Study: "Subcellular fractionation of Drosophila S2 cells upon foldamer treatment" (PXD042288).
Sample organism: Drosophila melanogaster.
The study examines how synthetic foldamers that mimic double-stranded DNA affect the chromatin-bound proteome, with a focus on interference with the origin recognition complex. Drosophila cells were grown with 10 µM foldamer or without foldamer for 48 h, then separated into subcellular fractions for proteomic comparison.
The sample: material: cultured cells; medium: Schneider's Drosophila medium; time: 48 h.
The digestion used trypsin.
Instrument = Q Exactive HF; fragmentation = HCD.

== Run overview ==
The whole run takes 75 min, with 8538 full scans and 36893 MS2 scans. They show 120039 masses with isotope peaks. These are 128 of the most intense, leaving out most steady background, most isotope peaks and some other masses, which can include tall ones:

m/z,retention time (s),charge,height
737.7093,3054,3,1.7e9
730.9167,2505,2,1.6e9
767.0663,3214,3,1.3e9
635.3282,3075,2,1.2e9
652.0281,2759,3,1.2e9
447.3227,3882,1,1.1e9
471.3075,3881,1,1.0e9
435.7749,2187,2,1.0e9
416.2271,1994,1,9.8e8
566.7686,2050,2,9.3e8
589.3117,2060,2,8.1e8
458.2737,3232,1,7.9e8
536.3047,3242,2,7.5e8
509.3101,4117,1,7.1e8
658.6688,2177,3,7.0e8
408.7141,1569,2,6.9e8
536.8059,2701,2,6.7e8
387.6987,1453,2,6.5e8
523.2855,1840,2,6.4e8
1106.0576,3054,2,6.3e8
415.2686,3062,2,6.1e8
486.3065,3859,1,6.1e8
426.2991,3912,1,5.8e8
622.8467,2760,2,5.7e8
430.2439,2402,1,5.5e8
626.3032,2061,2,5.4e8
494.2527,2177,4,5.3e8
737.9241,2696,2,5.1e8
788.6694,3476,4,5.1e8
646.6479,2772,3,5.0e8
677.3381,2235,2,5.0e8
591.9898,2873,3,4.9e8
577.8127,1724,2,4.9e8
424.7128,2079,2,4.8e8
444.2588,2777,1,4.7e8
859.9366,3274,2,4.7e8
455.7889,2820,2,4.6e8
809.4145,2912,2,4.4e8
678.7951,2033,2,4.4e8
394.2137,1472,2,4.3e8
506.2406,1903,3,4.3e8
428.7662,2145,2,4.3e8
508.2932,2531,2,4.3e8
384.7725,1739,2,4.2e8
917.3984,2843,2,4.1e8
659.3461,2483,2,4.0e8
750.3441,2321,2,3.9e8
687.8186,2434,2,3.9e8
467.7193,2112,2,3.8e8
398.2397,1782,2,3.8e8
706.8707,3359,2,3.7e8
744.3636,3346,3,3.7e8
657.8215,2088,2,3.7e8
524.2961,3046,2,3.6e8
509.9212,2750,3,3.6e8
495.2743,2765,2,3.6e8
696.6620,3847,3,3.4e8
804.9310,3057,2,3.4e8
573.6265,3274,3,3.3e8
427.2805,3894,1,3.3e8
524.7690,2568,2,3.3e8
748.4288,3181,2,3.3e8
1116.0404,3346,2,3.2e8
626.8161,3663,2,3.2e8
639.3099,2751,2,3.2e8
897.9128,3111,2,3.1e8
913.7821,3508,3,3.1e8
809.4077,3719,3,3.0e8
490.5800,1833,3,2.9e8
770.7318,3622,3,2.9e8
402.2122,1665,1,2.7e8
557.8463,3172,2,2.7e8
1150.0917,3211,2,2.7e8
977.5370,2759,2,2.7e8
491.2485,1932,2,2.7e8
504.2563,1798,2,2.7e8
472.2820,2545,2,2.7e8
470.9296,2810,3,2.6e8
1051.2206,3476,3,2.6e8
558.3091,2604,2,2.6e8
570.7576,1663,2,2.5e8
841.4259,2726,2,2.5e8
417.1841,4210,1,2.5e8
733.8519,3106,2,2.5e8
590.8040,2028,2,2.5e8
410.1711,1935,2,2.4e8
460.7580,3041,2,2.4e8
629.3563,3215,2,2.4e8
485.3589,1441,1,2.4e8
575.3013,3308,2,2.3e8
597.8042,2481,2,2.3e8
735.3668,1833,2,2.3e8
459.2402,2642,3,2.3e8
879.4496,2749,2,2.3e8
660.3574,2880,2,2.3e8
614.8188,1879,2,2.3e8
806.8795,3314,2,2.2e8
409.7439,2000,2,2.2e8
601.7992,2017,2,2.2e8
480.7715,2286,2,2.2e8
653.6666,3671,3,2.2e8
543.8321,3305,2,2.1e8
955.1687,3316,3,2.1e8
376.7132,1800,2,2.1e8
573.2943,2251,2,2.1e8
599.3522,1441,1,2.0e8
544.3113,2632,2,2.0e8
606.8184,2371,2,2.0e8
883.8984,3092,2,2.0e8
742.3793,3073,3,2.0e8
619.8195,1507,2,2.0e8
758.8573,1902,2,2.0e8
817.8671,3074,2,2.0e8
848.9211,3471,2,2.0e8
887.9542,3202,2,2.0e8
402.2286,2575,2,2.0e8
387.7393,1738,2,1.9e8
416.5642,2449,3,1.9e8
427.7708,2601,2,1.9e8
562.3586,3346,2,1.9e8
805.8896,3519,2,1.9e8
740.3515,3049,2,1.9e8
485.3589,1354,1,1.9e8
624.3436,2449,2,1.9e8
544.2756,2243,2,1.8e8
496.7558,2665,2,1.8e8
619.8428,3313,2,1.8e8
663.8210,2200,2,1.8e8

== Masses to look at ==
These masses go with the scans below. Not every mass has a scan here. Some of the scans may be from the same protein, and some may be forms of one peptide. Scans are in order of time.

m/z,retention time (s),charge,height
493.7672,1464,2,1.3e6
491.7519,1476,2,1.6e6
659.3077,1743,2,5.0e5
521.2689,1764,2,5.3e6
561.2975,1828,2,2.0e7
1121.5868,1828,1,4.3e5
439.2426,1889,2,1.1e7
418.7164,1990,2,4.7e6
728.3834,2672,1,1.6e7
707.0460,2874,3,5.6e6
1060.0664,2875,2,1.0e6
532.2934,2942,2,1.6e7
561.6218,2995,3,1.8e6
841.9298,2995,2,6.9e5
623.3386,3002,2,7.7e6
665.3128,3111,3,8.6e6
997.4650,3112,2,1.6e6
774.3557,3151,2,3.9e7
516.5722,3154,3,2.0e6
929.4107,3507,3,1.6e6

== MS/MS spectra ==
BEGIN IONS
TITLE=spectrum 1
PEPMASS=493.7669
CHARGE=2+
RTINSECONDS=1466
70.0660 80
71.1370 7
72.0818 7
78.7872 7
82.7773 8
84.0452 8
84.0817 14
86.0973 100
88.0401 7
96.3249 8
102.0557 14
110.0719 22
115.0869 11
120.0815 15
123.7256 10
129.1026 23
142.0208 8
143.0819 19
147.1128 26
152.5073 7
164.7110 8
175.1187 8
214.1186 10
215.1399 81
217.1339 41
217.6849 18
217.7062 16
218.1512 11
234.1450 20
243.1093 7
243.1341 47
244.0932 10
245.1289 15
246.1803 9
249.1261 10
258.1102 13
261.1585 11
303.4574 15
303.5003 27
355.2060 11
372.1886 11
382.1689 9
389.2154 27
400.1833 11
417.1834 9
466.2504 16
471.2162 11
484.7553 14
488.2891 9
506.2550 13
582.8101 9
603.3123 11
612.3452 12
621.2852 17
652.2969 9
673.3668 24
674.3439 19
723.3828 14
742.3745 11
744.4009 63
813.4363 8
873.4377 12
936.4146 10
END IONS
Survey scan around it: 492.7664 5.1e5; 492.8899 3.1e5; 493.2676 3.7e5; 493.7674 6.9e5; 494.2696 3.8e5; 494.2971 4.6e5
Identified fragments:
m/z 72.0818: imm V
m/z 84.0452: imm E-H2O
m/z 84.0817: imm K-NH3
m/z 86.0973: imm L/I
m/z 102.0557: imm E
m/z 129.1026: y1-H2O
m/z 147.1128: y1
m/z 215.1399: a2
m/z 243.1341: b2
m/z 372.1886: y3-NH3
m/z 389.2154: y3
m/z 673.3668: y6
m/z 744.4009: y7
m/z 873.4377: y8
Best candidate: LEAANVNQK - firm
From: Nuclear cap-binding protein subunit 1 (Cbp80, Q7K4N3)
Likely co-fragmented peptide: AAAADAAGDAADNGTSK, charge 3, m/z 492.89; its peaks: b2 143.0819, b3 214.1186, y2 234.1450, b5 400.1833, y5 506.2550, y6 621.2852

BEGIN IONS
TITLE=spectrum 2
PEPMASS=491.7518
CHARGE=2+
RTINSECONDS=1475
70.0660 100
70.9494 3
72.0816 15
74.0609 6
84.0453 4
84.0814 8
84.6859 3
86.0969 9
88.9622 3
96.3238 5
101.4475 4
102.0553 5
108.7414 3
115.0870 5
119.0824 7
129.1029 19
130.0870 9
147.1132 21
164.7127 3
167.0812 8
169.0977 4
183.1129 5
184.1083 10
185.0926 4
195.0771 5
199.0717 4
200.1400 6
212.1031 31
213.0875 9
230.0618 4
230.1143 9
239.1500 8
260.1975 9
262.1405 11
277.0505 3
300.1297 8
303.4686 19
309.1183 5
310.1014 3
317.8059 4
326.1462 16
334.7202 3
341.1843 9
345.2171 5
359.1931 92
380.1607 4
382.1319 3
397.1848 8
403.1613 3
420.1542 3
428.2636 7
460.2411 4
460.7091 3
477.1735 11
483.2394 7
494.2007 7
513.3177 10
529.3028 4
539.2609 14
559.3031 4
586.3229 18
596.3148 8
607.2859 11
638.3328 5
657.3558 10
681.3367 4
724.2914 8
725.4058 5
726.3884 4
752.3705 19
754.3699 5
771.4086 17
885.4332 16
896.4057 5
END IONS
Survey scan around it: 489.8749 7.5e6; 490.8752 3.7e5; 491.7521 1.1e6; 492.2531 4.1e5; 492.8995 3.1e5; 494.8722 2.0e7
Identified fragments:
m/z 70.0660: imm P
m/z 84.0814: imm K-NH3
m/z 86.0969: imm L/I
m/z 129.1029: y1-H2O
m/z 130.0870: y1-NH3
m/z 147.1132: y1
m/z 184.1083: a2
m/z 185.0926: PD-CO internal
m/z 195.0771: b2-NH3
m/z 212.1031: b2
m/z 213.0875: PD internal
m/z 262.1405: y2
m/z 300.1297: NNA internal
m/z 309.1183: b3-NH3
m/z 326.1462: b3
m/z 341.1843: y3-H2O
m/z 359.1931: y3
m/z 380.1607: b4-NH3
m/z 397.1848: b4
m/z 483.2394: precursor-NH3^2+
m/z 494.2007: b6-NH3
m/z 529.3028: y5
m/z 586.3229: y6
m/z 607.2859: b7-NH3
m/z 657.3558: y7
m/z 754.3699: y8-NH3
m/z 771.4086: y8
m/z 885.4332: y9
Best candidate: PNNAGGIPDK - firm
From: Peptidyl-prolyl cis-trans isomerase (Cypl, Q9W0Q2)

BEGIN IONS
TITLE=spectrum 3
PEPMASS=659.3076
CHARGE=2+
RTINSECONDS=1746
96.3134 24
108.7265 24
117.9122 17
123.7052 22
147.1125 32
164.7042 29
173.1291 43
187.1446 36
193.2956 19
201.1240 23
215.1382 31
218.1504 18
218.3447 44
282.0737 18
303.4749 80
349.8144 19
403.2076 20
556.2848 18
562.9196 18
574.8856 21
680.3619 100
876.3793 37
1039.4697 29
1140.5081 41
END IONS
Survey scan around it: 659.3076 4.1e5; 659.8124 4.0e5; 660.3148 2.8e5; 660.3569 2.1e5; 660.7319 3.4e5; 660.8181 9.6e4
Identified fragments:
m/z 147.1125: y1
m/z 187.1446: a2
m/z 201.1240: y2-NH3
m/z 215.1382: b2
m/z 218.1504: y2
m/z 680.3619: y6
m/z 1039.4697: y9-CH4SO
Best candidate: ITEM[Oxidation]M[Oxidation]PTTYAK - good
From: Nuclear cap-binding protein subunit 1 (Cbp80, Q7K4N3)

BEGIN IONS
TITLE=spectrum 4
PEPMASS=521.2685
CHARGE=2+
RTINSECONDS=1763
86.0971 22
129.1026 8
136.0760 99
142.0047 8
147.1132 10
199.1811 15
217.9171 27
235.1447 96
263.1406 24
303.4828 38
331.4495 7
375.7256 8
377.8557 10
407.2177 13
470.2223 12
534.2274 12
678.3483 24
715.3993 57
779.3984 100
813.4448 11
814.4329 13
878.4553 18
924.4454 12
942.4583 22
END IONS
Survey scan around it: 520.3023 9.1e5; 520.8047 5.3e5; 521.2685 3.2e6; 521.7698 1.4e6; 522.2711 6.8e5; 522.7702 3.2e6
Identified fragments:
m/z 129.1026: y1-H2O
m/z 136.0760: imm Y
m/z 147.1132: y1
m/z 235.1447: a2
m/z 263.1406: b2
m/z 678.3483: y6
m/z 715.3993: y7-CH4SO
m/z 779.3984: y7
m/z 924.4454: y8-H2O
m/z 942.4583: y8
Best candidate: VYTGM[Oxidation]EVVK - firm
From: Peptidyl-prolyl cis-trans isomerase (Cypl, Q9W0Q2)

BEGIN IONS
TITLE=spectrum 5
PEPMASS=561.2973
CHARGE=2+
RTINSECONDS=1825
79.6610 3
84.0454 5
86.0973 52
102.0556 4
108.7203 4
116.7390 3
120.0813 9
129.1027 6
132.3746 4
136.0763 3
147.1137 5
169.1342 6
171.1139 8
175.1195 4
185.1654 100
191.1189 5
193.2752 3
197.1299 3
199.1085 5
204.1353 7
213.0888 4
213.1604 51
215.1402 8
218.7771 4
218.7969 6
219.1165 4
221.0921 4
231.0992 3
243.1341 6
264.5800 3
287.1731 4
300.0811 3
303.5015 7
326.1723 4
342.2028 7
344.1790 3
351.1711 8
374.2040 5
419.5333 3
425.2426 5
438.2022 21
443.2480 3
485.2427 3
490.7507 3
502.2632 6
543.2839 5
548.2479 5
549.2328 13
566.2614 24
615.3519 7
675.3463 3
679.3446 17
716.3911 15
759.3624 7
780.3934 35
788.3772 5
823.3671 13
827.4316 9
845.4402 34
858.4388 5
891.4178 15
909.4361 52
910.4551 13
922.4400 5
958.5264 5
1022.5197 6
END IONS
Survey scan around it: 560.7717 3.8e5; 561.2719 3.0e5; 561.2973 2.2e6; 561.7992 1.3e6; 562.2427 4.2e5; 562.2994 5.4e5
Identified fragments:
m/z 84.0454: imm E-H2O
m/z 86.0973: imm L/I
m/z 102.0556: imm E
m/z 129.1027: y1-H2O
m/z 147.1137: y1
m/z 185.1654: a2
m/z 197.1299: TI-H2O internal
m/z 204.1353: y2
m/z 213.0888: ET-H2O internal
m/z 213.1604: b2
m/z 215.1402: TI internal
m/z 231.0992: ET internal
m/z 243.1341: LE internal
m/z 287.1731: y3-CH4SO
m/z 342.2028: b3
m/z 351.1711: y3
m/z 374.2040: y4-CH4SO
m/z 425.2426: b4-H2O
m/z 438.2022: y4
m/z 443.2480: b4
m/z 502.2632: y5-CH4SO
m/z 548.2479: y5-H2O
m/z 549.2328: y5-NH3
m/z 566.2614: y5
m/z 679.3446: y6
m/z 716.3911: y7-CH4SO
m/z 780.3934: y7
m/z 845.4402: y8-CH4SO
m/z 891.4178: y8-H2O
m/z 909.4361: y8
m/z 958.5264: y9-CH4SO
m/z 1022.5197: y9
Best candidate: VLETIQSM[Oxidation]GK - firm
From: 26S proteasome non-ATPase regulatory subunit 11 (Rpn6, Q7KLV9)

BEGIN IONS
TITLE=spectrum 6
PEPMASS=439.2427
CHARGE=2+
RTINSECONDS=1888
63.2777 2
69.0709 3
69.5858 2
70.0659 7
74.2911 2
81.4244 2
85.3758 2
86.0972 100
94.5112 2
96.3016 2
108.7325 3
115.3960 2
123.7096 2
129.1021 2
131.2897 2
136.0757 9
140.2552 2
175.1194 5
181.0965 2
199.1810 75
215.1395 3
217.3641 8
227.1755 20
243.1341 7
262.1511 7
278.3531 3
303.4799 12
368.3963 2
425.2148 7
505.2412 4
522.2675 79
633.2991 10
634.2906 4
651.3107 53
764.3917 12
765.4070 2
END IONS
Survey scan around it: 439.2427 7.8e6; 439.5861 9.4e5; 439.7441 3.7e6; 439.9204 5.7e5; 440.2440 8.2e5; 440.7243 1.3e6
Identified fragments:
m/z 70.0659: imm P
m/z 86.0972: imm L/I
m/z 136.0757: imm Y
m/z 175.1194: y1
m/z 199.1810: a2
m/z 215.1395: IE-CO internal
m/z 227.1755: b2
m/z 243.1341: IE internal
m/z 262.1511: y2
m/z 425.2148: y3
m/z 505.2412: y4-NH3
m/z 522.2675: y4
m/z 633.2991: y5-H2O
m/z 651.3107: y5
m/z 764.3917: y6
Best candidate: IIEPYSR - firm
From: 26S proteasome non-ATPase regulatory subunit 11 (Rpn6, Q7KLV9)

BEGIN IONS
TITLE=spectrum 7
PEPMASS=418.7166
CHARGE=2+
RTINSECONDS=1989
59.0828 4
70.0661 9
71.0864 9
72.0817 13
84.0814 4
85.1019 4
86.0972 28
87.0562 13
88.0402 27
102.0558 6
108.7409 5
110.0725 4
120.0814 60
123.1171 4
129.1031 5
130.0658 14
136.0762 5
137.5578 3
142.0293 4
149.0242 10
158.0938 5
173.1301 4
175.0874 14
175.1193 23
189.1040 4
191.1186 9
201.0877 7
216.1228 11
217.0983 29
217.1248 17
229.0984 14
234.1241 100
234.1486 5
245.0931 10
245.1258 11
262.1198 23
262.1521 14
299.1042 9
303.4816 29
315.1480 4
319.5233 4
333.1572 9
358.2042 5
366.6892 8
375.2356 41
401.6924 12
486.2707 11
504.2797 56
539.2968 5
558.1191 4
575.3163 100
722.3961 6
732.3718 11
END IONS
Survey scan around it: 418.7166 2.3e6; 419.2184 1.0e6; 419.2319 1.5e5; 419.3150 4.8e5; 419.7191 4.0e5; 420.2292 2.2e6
Identified fragments:
m/z 86.0972: imm L/I
m/z 87.0562: a1
m/z 102.0558: imm E
m/z 120.0814: imm F
m/z 158.0938: y1-NH3
m/z 175.1193: y1
m/z 201.0877: AE internal
m/z 234.1241: a2
m/z 245.0931: b2-NH3
m/z 245.1258: y2-NH3
m/z 262.1198: b2
m/z 262.1521: y2
m/z 315.1480: b3-H2O
m/z 333.1572: b3
m/z 375.2356: y3
m/z 486.2707: y4-H2O
m/z 504.2797: y4
m/z 575.3163: y5
Best candidate: NFAELSR - firm
From: Peptidyl-prolyl cis-trans isomerase (Cypl, Q9W0Q2)

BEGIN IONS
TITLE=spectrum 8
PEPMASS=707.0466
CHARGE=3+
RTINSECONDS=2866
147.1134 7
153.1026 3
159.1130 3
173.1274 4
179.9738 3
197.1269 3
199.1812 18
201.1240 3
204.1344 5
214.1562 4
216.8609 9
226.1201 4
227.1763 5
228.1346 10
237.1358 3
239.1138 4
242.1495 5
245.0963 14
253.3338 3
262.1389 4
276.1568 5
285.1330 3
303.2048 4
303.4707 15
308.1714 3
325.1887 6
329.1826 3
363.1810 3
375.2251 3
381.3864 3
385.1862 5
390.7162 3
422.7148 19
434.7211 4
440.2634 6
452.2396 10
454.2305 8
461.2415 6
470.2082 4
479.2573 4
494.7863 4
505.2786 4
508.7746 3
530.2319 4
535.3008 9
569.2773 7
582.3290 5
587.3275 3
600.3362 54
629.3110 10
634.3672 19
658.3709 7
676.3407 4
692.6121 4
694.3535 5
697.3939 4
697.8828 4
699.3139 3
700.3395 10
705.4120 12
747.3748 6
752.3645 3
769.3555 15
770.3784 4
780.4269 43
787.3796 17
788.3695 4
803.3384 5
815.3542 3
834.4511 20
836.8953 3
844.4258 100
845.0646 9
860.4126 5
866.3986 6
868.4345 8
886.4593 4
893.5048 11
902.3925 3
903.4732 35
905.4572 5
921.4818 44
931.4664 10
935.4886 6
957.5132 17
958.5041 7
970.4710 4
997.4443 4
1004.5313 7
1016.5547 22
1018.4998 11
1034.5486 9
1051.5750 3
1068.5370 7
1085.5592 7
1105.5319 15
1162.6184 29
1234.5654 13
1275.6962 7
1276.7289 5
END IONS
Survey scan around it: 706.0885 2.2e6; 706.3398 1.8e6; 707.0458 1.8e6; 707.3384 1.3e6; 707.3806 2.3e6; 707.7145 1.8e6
Identified fragments:
m/z 147.1134: y1
m/z 173.1274: SI-CO internal
m/z 201.1240: SI internal
m/z 214.1562: IQ-CO internal
m/z 226.1201: PQ internal
m/z 228.1346: b2
m/z 237.1358: HV internal
m/z 242.1495: IQ internal
m/z 245.0963: PM[Oxidation] internal
m/z 276.1568: y2
m/z 308.1714: VAH internal
m/z 325.1887: PQV internal
m/z 329.1826: SIQ internal
m/z 375.2251: y3
m/z 390.7162: y7-CH4SO^2+
m/z 422.7148: y7^2+
m/z 452.2396: b9-H2O^2+
m/z 454.2305: PQVE internal
m/z 461.2415: b9^2+
m/z 470.2082: PM[Oxidation]PQ internal
m/z 479.2573: y8^2+
m/z 508.7746: b10-H2O^2+
m/z 535.3008: b5
m/z 569.2773: PM[Oxidation]PQV internal
m/z 582.3290: y5-H2O
m/z 600.3362: y5
m/z 634.3672: b6
m/z 705.4120: b7
m/z 747.3748: y6
m/z 780.4269: y7-CH4SO
m/z 834.4511: b8
m/z 844.4258: y7
m/z 903.4732: b9-H2O
m/z 921.4818: b9
m/z 957.5132: y8
m/z 1016.5547: b10-H2O
m/z 1034.5486: b10
m/z 1068.5370: y9-NH3
m/z 1085.5592: y9
m/z 1162.6184: b11
m/z 1275.6962: b12
Best candidate: VQVAHVAESIQLPM[Oxidation]PQVEK - firm
From: 26S proteasome non-ATPase regulatory subunit 11 (Rpn6, Q7KLV9)
Likely co-fragmented peptide: HTFSGVASVESSSGEAFHVGK, charge 3, m/z 707.34; its peaks: y2 204.1344, b2 239.1138, y3 303.2048, y4 440.2634, y5 587.3275, y6 658.3709, b7 700.3395, b8 787.3796, y9 931.4664, y10 1018.4998, y11 1105.5319, y12 1234.5654

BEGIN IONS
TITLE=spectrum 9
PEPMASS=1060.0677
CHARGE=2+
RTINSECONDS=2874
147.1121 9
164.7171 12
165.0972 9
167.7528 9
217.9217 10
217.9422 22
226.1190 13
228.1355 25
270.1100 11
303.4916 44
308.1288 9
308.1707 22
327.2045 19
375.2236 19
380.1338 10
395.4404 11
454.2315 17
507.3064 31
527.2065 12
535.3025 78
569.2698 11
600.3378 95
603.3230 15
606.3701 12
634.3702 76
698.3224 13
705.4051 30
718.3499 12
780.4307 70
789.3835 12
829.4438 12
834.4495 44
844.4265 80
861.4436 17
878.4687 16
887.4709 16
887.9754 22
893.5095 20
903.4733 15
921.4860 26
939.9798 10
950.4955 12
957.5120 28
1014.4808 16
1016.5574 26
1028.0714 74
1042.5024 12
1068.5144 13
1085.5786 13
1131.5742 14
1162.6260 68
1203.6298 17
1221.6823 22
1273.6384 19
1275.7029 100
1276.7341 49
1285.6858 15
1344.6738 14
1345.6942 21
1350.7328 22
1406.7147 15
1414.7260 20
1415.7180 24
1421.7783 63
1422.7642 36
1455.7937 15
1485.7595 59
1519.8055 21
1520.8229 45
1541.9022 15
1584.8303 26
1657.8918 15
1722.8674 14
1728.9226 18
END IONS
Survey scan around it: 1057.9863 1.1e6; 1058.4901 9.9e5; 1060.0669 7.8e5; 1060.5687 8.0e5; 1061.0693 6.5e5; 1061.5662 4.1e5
The same neutral mass as scan 8, in a different charge state and at about the same time. The peaks in common include that scan's b11, b12, y1, y3, y5, y7, y8 and y9.
Identified fragments:
m/z 147.1121: y1
m/z 226.1190: PQ internal
m/z 228.1355: b2
m/z 308.1707: VAH internal
m/z 327.2045: b3
m/z 375.2236: y3
m/z 454.2315: PQVE internal
m/z 507.3064: a5
m/z 535.3025: b5
m/z 600.3378: y5
m/z 606.3701: a6
m/z 634.3702: b6
m/z 698.3224: PM[Oxidation]PQVE internal
m/z 705.4051: b7
m/z 780.4307: y7-CH4SO
m/z 834.4495: b8
m/z 844.4265: y7
m/z 861.4436: y15^2+
m/z 887.9754: y16-H2O^2+
m/z 893.5095: y8-CH4SO
m/z 903.4733: b9-H2O
m/z 921.4860: b9
m/z 957.5120: y8
m/z 1016.5574: b10-H2O
m/z 1028.0714: precursor-CH4SO^2+
m/z 1085.5786: y9
m/z 1162.6260: b11
m/z 1221.6823: y11-CH4SO
m/z 1275.7029: b12
m/z 1285.6858: y11
m/z 1350.7328: y12-CH4SO
m/z 1414.7260: y12
m/z 1415.7180: y12 iso1
m/z 1421.7783: y13-CH4SO
m/z 1455.7937: b14-CH4SO
m/z 1485.7595: y13
m/z 1519.8055: b14
m/z 1584.8303: y14
m/z 1657.8918: y15-CH4SO
Best candidate: VQVAHVAESIQLPM[Oxidation]PQVEK - firm
From: 26S proteasome non-ATPase regulatory subunit 11 (Rpn6, Q7KLV9)

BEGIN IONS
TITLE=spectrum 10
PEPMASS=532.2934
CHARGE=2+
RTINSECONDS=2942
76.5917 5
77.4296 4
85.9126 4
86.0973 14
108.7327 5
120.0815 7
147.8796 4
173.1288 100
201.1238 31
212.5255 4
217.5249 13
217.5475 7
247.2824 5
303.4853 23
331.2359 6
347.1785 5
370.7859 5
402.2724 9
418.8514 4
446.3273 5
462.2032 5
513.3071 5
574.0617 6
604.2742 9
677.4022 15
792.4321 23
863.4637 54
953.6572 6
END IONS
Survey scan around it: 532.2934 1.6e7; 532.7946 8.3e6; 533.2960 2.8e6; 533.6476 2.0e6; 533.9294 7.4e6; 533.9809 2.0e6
Identified fragments:
m/z 86.0973: imm L/I
m/z 120.0815: imm F
m/z 173.1288: a2
m/z 201.1238: b2
m/z 331.2359: y3
m/z 402.2724: y4
m/z 462.2032: ADFQ internal
m/z 513.3071: y5-NH3
m/z 677.4022: y6
m/z 792.4321: y7
m/z 863.4637: y8
Best candidate: SLADFQAALK - firm
From: 26S proteasome non-ATPase regulatory subunit 11 (Rpn6, Q7KLV9)

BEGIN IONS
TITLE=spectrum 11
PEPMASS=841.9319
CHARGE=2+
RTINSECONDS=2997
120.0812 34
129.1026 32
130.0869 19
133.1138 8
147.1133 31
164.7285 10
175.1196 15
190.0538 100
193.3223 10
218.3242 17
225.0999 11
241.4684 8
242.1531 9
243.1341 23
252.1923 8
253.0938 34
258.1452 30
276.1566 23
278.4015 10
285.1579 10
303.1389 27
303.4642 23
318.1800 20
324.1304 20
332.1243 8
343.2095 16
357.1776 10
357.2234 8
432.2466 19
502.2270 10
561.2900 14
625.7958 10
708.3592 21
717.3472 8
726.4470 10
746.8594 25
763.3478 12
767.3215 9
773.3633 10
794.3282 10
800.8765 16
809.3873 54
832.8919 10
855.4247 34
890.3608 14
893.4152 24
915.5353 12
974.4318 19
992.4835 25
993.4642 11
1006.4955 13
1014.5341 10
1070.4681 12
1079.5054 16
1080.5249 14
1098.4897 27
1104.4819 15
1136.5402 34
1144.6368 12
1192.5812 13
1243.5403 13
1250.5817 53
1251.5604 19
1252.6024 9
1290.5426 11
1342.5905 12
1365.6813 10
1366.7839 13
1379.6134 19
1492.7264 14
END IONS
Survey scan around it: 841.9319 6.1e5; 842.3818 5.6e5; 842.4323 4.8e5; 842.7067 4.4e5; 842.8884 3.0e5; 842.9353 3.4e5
Identified fragments:
m/z 129.1026: y1-H2O
m/z 130.0869: y1-NH3
m/z 147.1133: y1
m/z 225.0999: a2
m/z 253.0938: b2
m/z 318.1800: y3
m/z 324.1304: b3
m/z 726.4470: y7-CH4SO
m/z 893.4152: b8
m/z 1006.4955: b9
m/z 1365.6813: b12
Best candidate: DHADQNIVIM[Oxidation]LVGNK - good
From: RH21315p (Rab11, Q8IGH2)

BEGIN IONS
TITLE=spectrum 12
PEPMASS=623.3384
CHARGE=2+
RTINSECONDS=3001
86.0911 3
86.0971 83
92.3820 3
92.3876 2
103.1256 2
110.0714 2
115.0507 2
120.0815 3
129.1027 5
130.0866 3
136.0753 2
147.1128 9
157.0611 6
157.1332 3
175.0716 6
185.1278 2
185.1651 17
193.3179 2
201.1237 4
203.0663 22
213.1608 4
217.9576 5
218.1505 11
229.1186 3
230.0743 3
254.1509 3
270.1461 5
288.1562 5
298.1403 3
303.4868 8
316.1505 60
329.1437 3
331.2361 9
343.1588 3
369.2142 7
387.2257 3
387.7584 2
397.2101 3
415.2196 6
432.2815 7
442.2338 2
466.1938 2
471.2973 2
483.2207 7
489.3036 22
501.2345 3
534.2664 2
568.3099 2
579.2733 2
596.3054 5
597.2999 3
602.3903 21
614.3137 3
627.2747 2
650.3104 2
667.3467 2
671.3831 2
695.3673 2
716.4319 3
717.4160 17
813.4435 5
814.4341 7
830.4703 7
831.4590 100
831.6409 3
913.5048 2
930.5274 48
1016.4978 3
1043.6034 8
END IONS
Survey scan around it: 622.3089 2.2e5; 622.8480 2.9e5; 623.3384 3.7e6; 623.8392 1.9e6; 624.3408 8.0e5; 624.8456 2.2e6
Identified fragments: none made
Best candidate: none found

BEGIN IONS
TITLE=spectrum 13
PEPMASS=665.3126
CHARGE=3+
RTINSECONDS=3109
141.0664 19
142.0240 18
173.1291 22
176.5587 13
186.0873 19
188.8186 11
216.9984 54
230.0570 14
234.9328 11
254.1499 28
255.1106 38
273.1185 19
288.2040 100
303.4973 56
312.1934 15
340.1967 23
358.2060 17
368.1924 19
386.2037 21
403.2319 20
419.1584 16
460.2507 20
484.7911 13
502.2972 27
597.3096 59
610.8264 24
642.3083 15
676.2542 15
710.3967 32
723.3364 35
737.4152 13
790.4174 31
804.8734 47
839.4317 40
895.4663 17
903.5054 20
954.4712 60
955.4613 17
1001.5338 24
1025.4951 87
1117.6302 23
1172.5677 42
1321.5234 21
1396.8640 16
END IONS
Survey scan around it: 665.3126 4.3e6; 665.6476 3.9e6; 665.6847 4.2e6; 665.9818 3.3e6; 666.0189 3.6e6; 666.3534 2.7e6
Identified fragments:
m/z 186.0873: b3
m/z 255.1106: b4-H2O
m/z 273.1185: b4
m/z 288.2040: y2
m/z 358.2060: a5
m/z 368.1924: b5-H2O
m/z 386.2037: b5
m/z 403.2319: y3
m/z 460.2507: y4
m/z 597.3096: y5
m/z 642.3083: y11-H2O^2+
m/z 710.3967: y6
m/z 723.3364: y13^2+
m/z 804.8734: y14^2+
m/z 839.4317: y7
m/z 954.4712: y8
m/z 1025.4951: y9
m/z 1172.5677: y10
Best candidate: GGASIYGSEFADELHGDLR - firm
From: Peptidyl-prolyl cis-trans isomerase (Cypl, Q9W0Q2)

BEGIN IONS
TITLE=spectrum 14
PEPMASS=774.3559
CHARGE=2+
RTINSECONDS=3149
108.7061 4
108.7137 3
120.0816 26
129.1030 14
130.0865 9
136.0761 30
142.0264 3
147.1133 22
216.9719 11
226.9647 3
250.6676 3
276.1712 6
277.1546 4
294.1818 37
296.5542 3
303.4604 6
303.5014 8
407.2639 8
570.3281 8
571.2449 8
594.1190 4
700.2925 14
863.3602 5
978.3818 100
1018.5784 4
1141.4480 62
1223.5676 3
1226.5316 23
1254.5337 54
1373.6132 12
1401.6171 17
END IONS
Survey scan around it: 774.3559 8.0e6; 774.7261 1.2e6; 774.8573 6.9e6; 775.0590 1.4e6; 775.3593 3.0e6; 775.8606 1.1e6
Identified fragments:
m/z 120.0816: imm F
m/z 129.1030: y1-H2O
m/z 130.0865: y1-NH3
m/z 136.0761: imm Y
m/z 147.1133: y1
m/z 276.1712: y2-H2O
m/z 277.1546: y2-NH3
m/z 294.1818: y2
m/z 407.2639: y3
m/z 570.3281: y4
m/z 571.2449: b5
m/z 700.2925: b6
m/z 863.3602: b7
m/z 978.3818: b8
m/z 1141.4480: b9
m/z 1226.5316: a10
m/z 1254.5337: b10
m/z 1373.6132: a11
m/z 1401.6171: b11
Best candidate: [Acetyl]-GAREDEYDYLFK - firm
From: RH21315p (Rab11, Q8IGH2)

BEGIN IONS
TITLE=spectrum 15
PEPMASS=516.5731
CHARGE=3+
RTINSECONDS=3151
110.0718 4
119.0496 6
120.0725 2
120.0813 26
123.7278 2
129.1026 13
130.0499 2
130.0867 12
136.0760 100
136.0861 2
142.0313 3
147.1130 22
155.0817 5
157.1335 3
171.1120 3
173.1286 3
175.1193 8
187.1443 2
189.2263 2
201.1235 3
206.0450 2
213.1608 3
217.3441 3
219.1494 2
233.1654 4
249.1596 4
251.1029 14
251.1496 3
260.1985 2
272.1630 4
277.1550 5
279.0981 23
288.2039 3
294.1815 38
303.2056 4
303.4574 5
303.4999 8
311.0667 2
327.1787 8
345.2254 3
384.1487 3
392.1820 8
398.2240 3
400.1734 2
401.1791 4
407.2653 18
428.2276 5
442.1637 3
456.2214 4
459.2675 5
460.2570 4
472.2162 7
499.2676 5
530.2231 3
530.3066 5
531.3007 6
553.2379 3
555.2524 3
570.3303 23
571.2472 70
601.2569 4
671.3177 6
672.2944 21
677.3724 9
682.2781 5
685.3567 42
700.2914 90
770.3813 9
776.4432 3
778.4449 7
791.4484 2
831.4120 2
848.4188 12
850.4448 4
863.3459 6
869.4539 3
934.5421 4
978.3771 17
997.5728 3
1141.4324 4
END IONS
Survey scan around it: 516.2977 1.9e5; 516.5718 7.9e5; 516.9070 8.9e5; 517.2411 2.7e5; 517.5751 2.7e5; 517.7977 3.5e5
The same neutral mass as scan 14, at another charge and at about the same time. The peaks in common include that scan's b6, b7, b8, b9, y1, y2, y3 and y4.
Identified fragments:
m/z 120.0813: imm F
m/z 129.1026: y1-H2O
m/z 130.0867: y1-NH3
m/z 136.0760: imm Y
m/z 147.1130: y1
m/z 251.1029: YD-CO internal
m/z 277.1550: y2-NH3
m/z 279.0981: YD internal
m/z 294.1815: y2
m/z 327.1787: b3
m/z 392.1820: DYL internal
m/z 401.1791: RED internal
m/z 407.2653: y3
m/z 428.2276: a4
m/z 442.1637: YDY internal
m/z 456.2214: b4
m/z 472.2162: ARED internal
m/z 530.2231: REDE internal
m/z 553.2379: b5-H2O
m/z 570.3303: y4
m/z 571.2472: b5
m/z 672.2944: a6
m/z 682.2781: b6-H2O
m/z 685.3567: y5
m/z 700.2914: b6
m/z 848.4188: y6
m/z 863.3459: b7
m/z 978.3771: b8
m/z 1141.4324: b9
Best candidate: [Acetyl]-GAREDEYDYLFK - firm
From: RH21315p (Rab11, Q8IGH2)

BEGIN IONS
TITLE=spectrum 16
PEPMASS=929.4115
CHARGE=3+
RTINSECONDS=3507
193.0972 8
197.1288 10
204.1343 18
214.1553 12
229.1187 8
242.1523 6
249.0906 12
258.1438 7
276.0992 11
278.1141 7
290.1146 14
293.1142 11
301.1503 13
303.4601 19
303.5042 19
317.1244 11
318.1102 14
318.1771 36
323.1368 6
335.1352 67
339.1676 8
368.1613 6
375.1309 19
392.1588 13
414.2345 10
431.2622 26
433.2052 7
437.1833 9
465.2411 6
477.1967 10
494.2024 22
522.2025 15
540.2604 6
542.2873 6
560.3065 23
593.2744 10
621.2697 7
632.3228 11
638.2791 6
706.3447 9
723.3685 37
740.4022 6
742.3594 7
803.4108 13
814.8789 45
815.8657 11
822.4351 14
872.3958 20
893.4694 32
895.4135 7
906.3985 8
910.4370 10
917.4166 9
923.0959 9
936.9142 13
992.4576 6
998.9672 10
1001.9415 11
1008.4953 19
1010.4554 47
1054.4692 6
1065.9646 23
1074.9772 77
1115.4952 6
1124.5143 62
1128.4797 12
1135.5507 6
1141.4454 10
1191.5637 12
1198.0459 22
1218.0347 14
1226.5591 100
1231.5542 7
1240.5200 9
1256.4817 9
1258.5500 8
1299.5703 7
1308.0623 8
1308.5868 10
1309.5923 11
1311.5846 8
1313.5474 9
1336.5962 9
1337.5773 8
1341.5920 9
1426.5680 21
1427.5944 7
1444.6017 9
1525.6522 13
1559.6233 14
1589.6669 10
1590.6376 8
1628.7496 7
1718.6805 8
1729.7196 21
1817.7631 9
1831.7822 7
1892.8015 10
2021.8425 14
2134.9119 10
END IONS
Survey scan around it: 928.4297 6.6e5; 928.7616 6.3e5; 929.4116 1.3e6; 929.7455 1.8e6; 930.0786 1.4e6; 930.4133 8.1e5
Identified fragments:
m/z 204.1343: y2
m/z 229.1187: VE internal
m/z 278.1141: GYG internal
m/z 293.1142: YE internal
m/z 301.1503: y3-NH3
m/z 317.1244: b3-H2O
m/z 318.1102: b3-NH3
m/z 318.1771: y3
m/z 335.1352: b3
m/z 368.1613: YGF internal
m/z 375.1309: b4-NH3
m/z 392.1588: b4
m/z 414.2345: y4-NH3
m/z 431.2622: y4
m/z 433.2052: GFVE internal
m/z 522.2025: b5-NH3
m/z 542.2873: y5-H2O
m/z 560.3065: y5
m/z 621.2697: b6-NH3
m/z 706.3447: y6-NH3
m/z 723.3685: y6
m/z 814.8789: y14^2+
m/z 822.4351: y7
m/z 872.3958: y15^2+
m/z 893.4694: y8
m/z 936.9142: y16^2+
m/z 1001.9415: y17-NH3^2+
m/z 1008.4953: y9
m/z 1010.4554: y17^2+
m/z 1065.9646: y18-H2O^2+
m/z 1074.9772: y18^2+
m/z 1115.4952: y19-H2O^2+
m/z 1124.5143: y19^2+
m/z 1141.4454: b10-NH3
m/z 1198.0459: y20^2+
m/z 1218.0347: y21-NH3^2+
m/z 1226.5591: y21^2+
m/z 1299.5703: y22-NH3^2+
m/z 1308.0623: y22^2+
m/z 1309.5923: y12
m/z 1336.5962: y23^2+
m/z 1628.7496: y14
Best candidate: NGYGFVEFEDYRDADDAVYELNGK - firm
From: Serine-arginine protein 55 (B52, P26686)

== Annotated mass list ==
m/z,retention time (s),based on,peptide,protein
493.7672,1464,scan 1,LEAANVNQK,Cbp80
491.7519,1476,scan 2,PNNAGGIPDK,Cypl
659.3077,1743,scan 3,ITEM[Oxidation]M[Oxidation]PTTYAK,Cbp80
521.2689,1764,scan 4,VYTGM[Oxidation]EVVK,Cypl
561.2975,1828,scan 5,VLETIQSM[Oxidation]GK,Rpn6
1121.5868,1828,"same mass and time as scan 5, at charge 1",VLETIQSM[Oxidation]GK,Rpn6
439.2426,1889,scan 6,IIEPYSR,Rpn6
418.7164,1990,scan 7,NFAELSR,Cypl
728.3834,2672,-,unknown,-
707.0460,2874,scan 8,VQVAHVAESIQLPM[Oxidation]PQVEK,Rpn6
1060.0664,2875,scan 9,VQVAHVAESIQLPM[Oxidation]PQVEK,Rpn6
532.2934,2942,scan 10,SLADFQAALK,Rpn6
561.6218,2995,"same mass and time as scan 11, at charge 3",DHADQNIVIM[Oxidation]LVGNK,Rab11
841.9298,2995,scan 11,DHADQNIVIM[Oxidation]LVGNK,Rab11
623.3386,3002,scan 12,unknown,-
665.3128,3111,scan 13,GGASIYGSEFADELHGDLR,Cypl
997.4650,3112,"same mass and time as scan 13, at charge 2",GGASIYGSEFADELHGDLR,Cypl
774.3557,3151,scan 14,[Acetyl]-GAREDEYDYLFK,Rab11
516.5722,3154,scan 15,[Acetyl]-GAREDEYDYLFK,Rab11
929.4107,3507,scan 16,NGYGFVEFEDYRDADDAVYELNGK,B52

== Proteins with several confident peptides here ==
- Scans 1 and 3: 2 peptides of Nuclear cap-binding protein subunit 1 (Cbp80, Q7K4N3). These scans cover residues 468-478 and 709-717 of its 800 residues.
- Scans 2, 4, 7 and 13: 4 peptides of Peptidyl-prolyl cis-trans isomerase (Cypl, Q9W0Q2). These scans cover residues 7-16, 47-53, 82-100 and 141-149 of its 176 residues.
- Scans 5, 6, 8, 9 and 10: 4 peptides of 26S proteasome non-ATPase regulatory subunit 11 (Rpn6, Q7KLV9). These scans cover residues 298-307, 338-363 and 400-409 of its 422 residues.
- Scans 11, 14 and 15: 2 peptides of RH21315p (Rab11, Q8IGH2). These scans cover residues 2-13 and 111-125 of its 214 residues.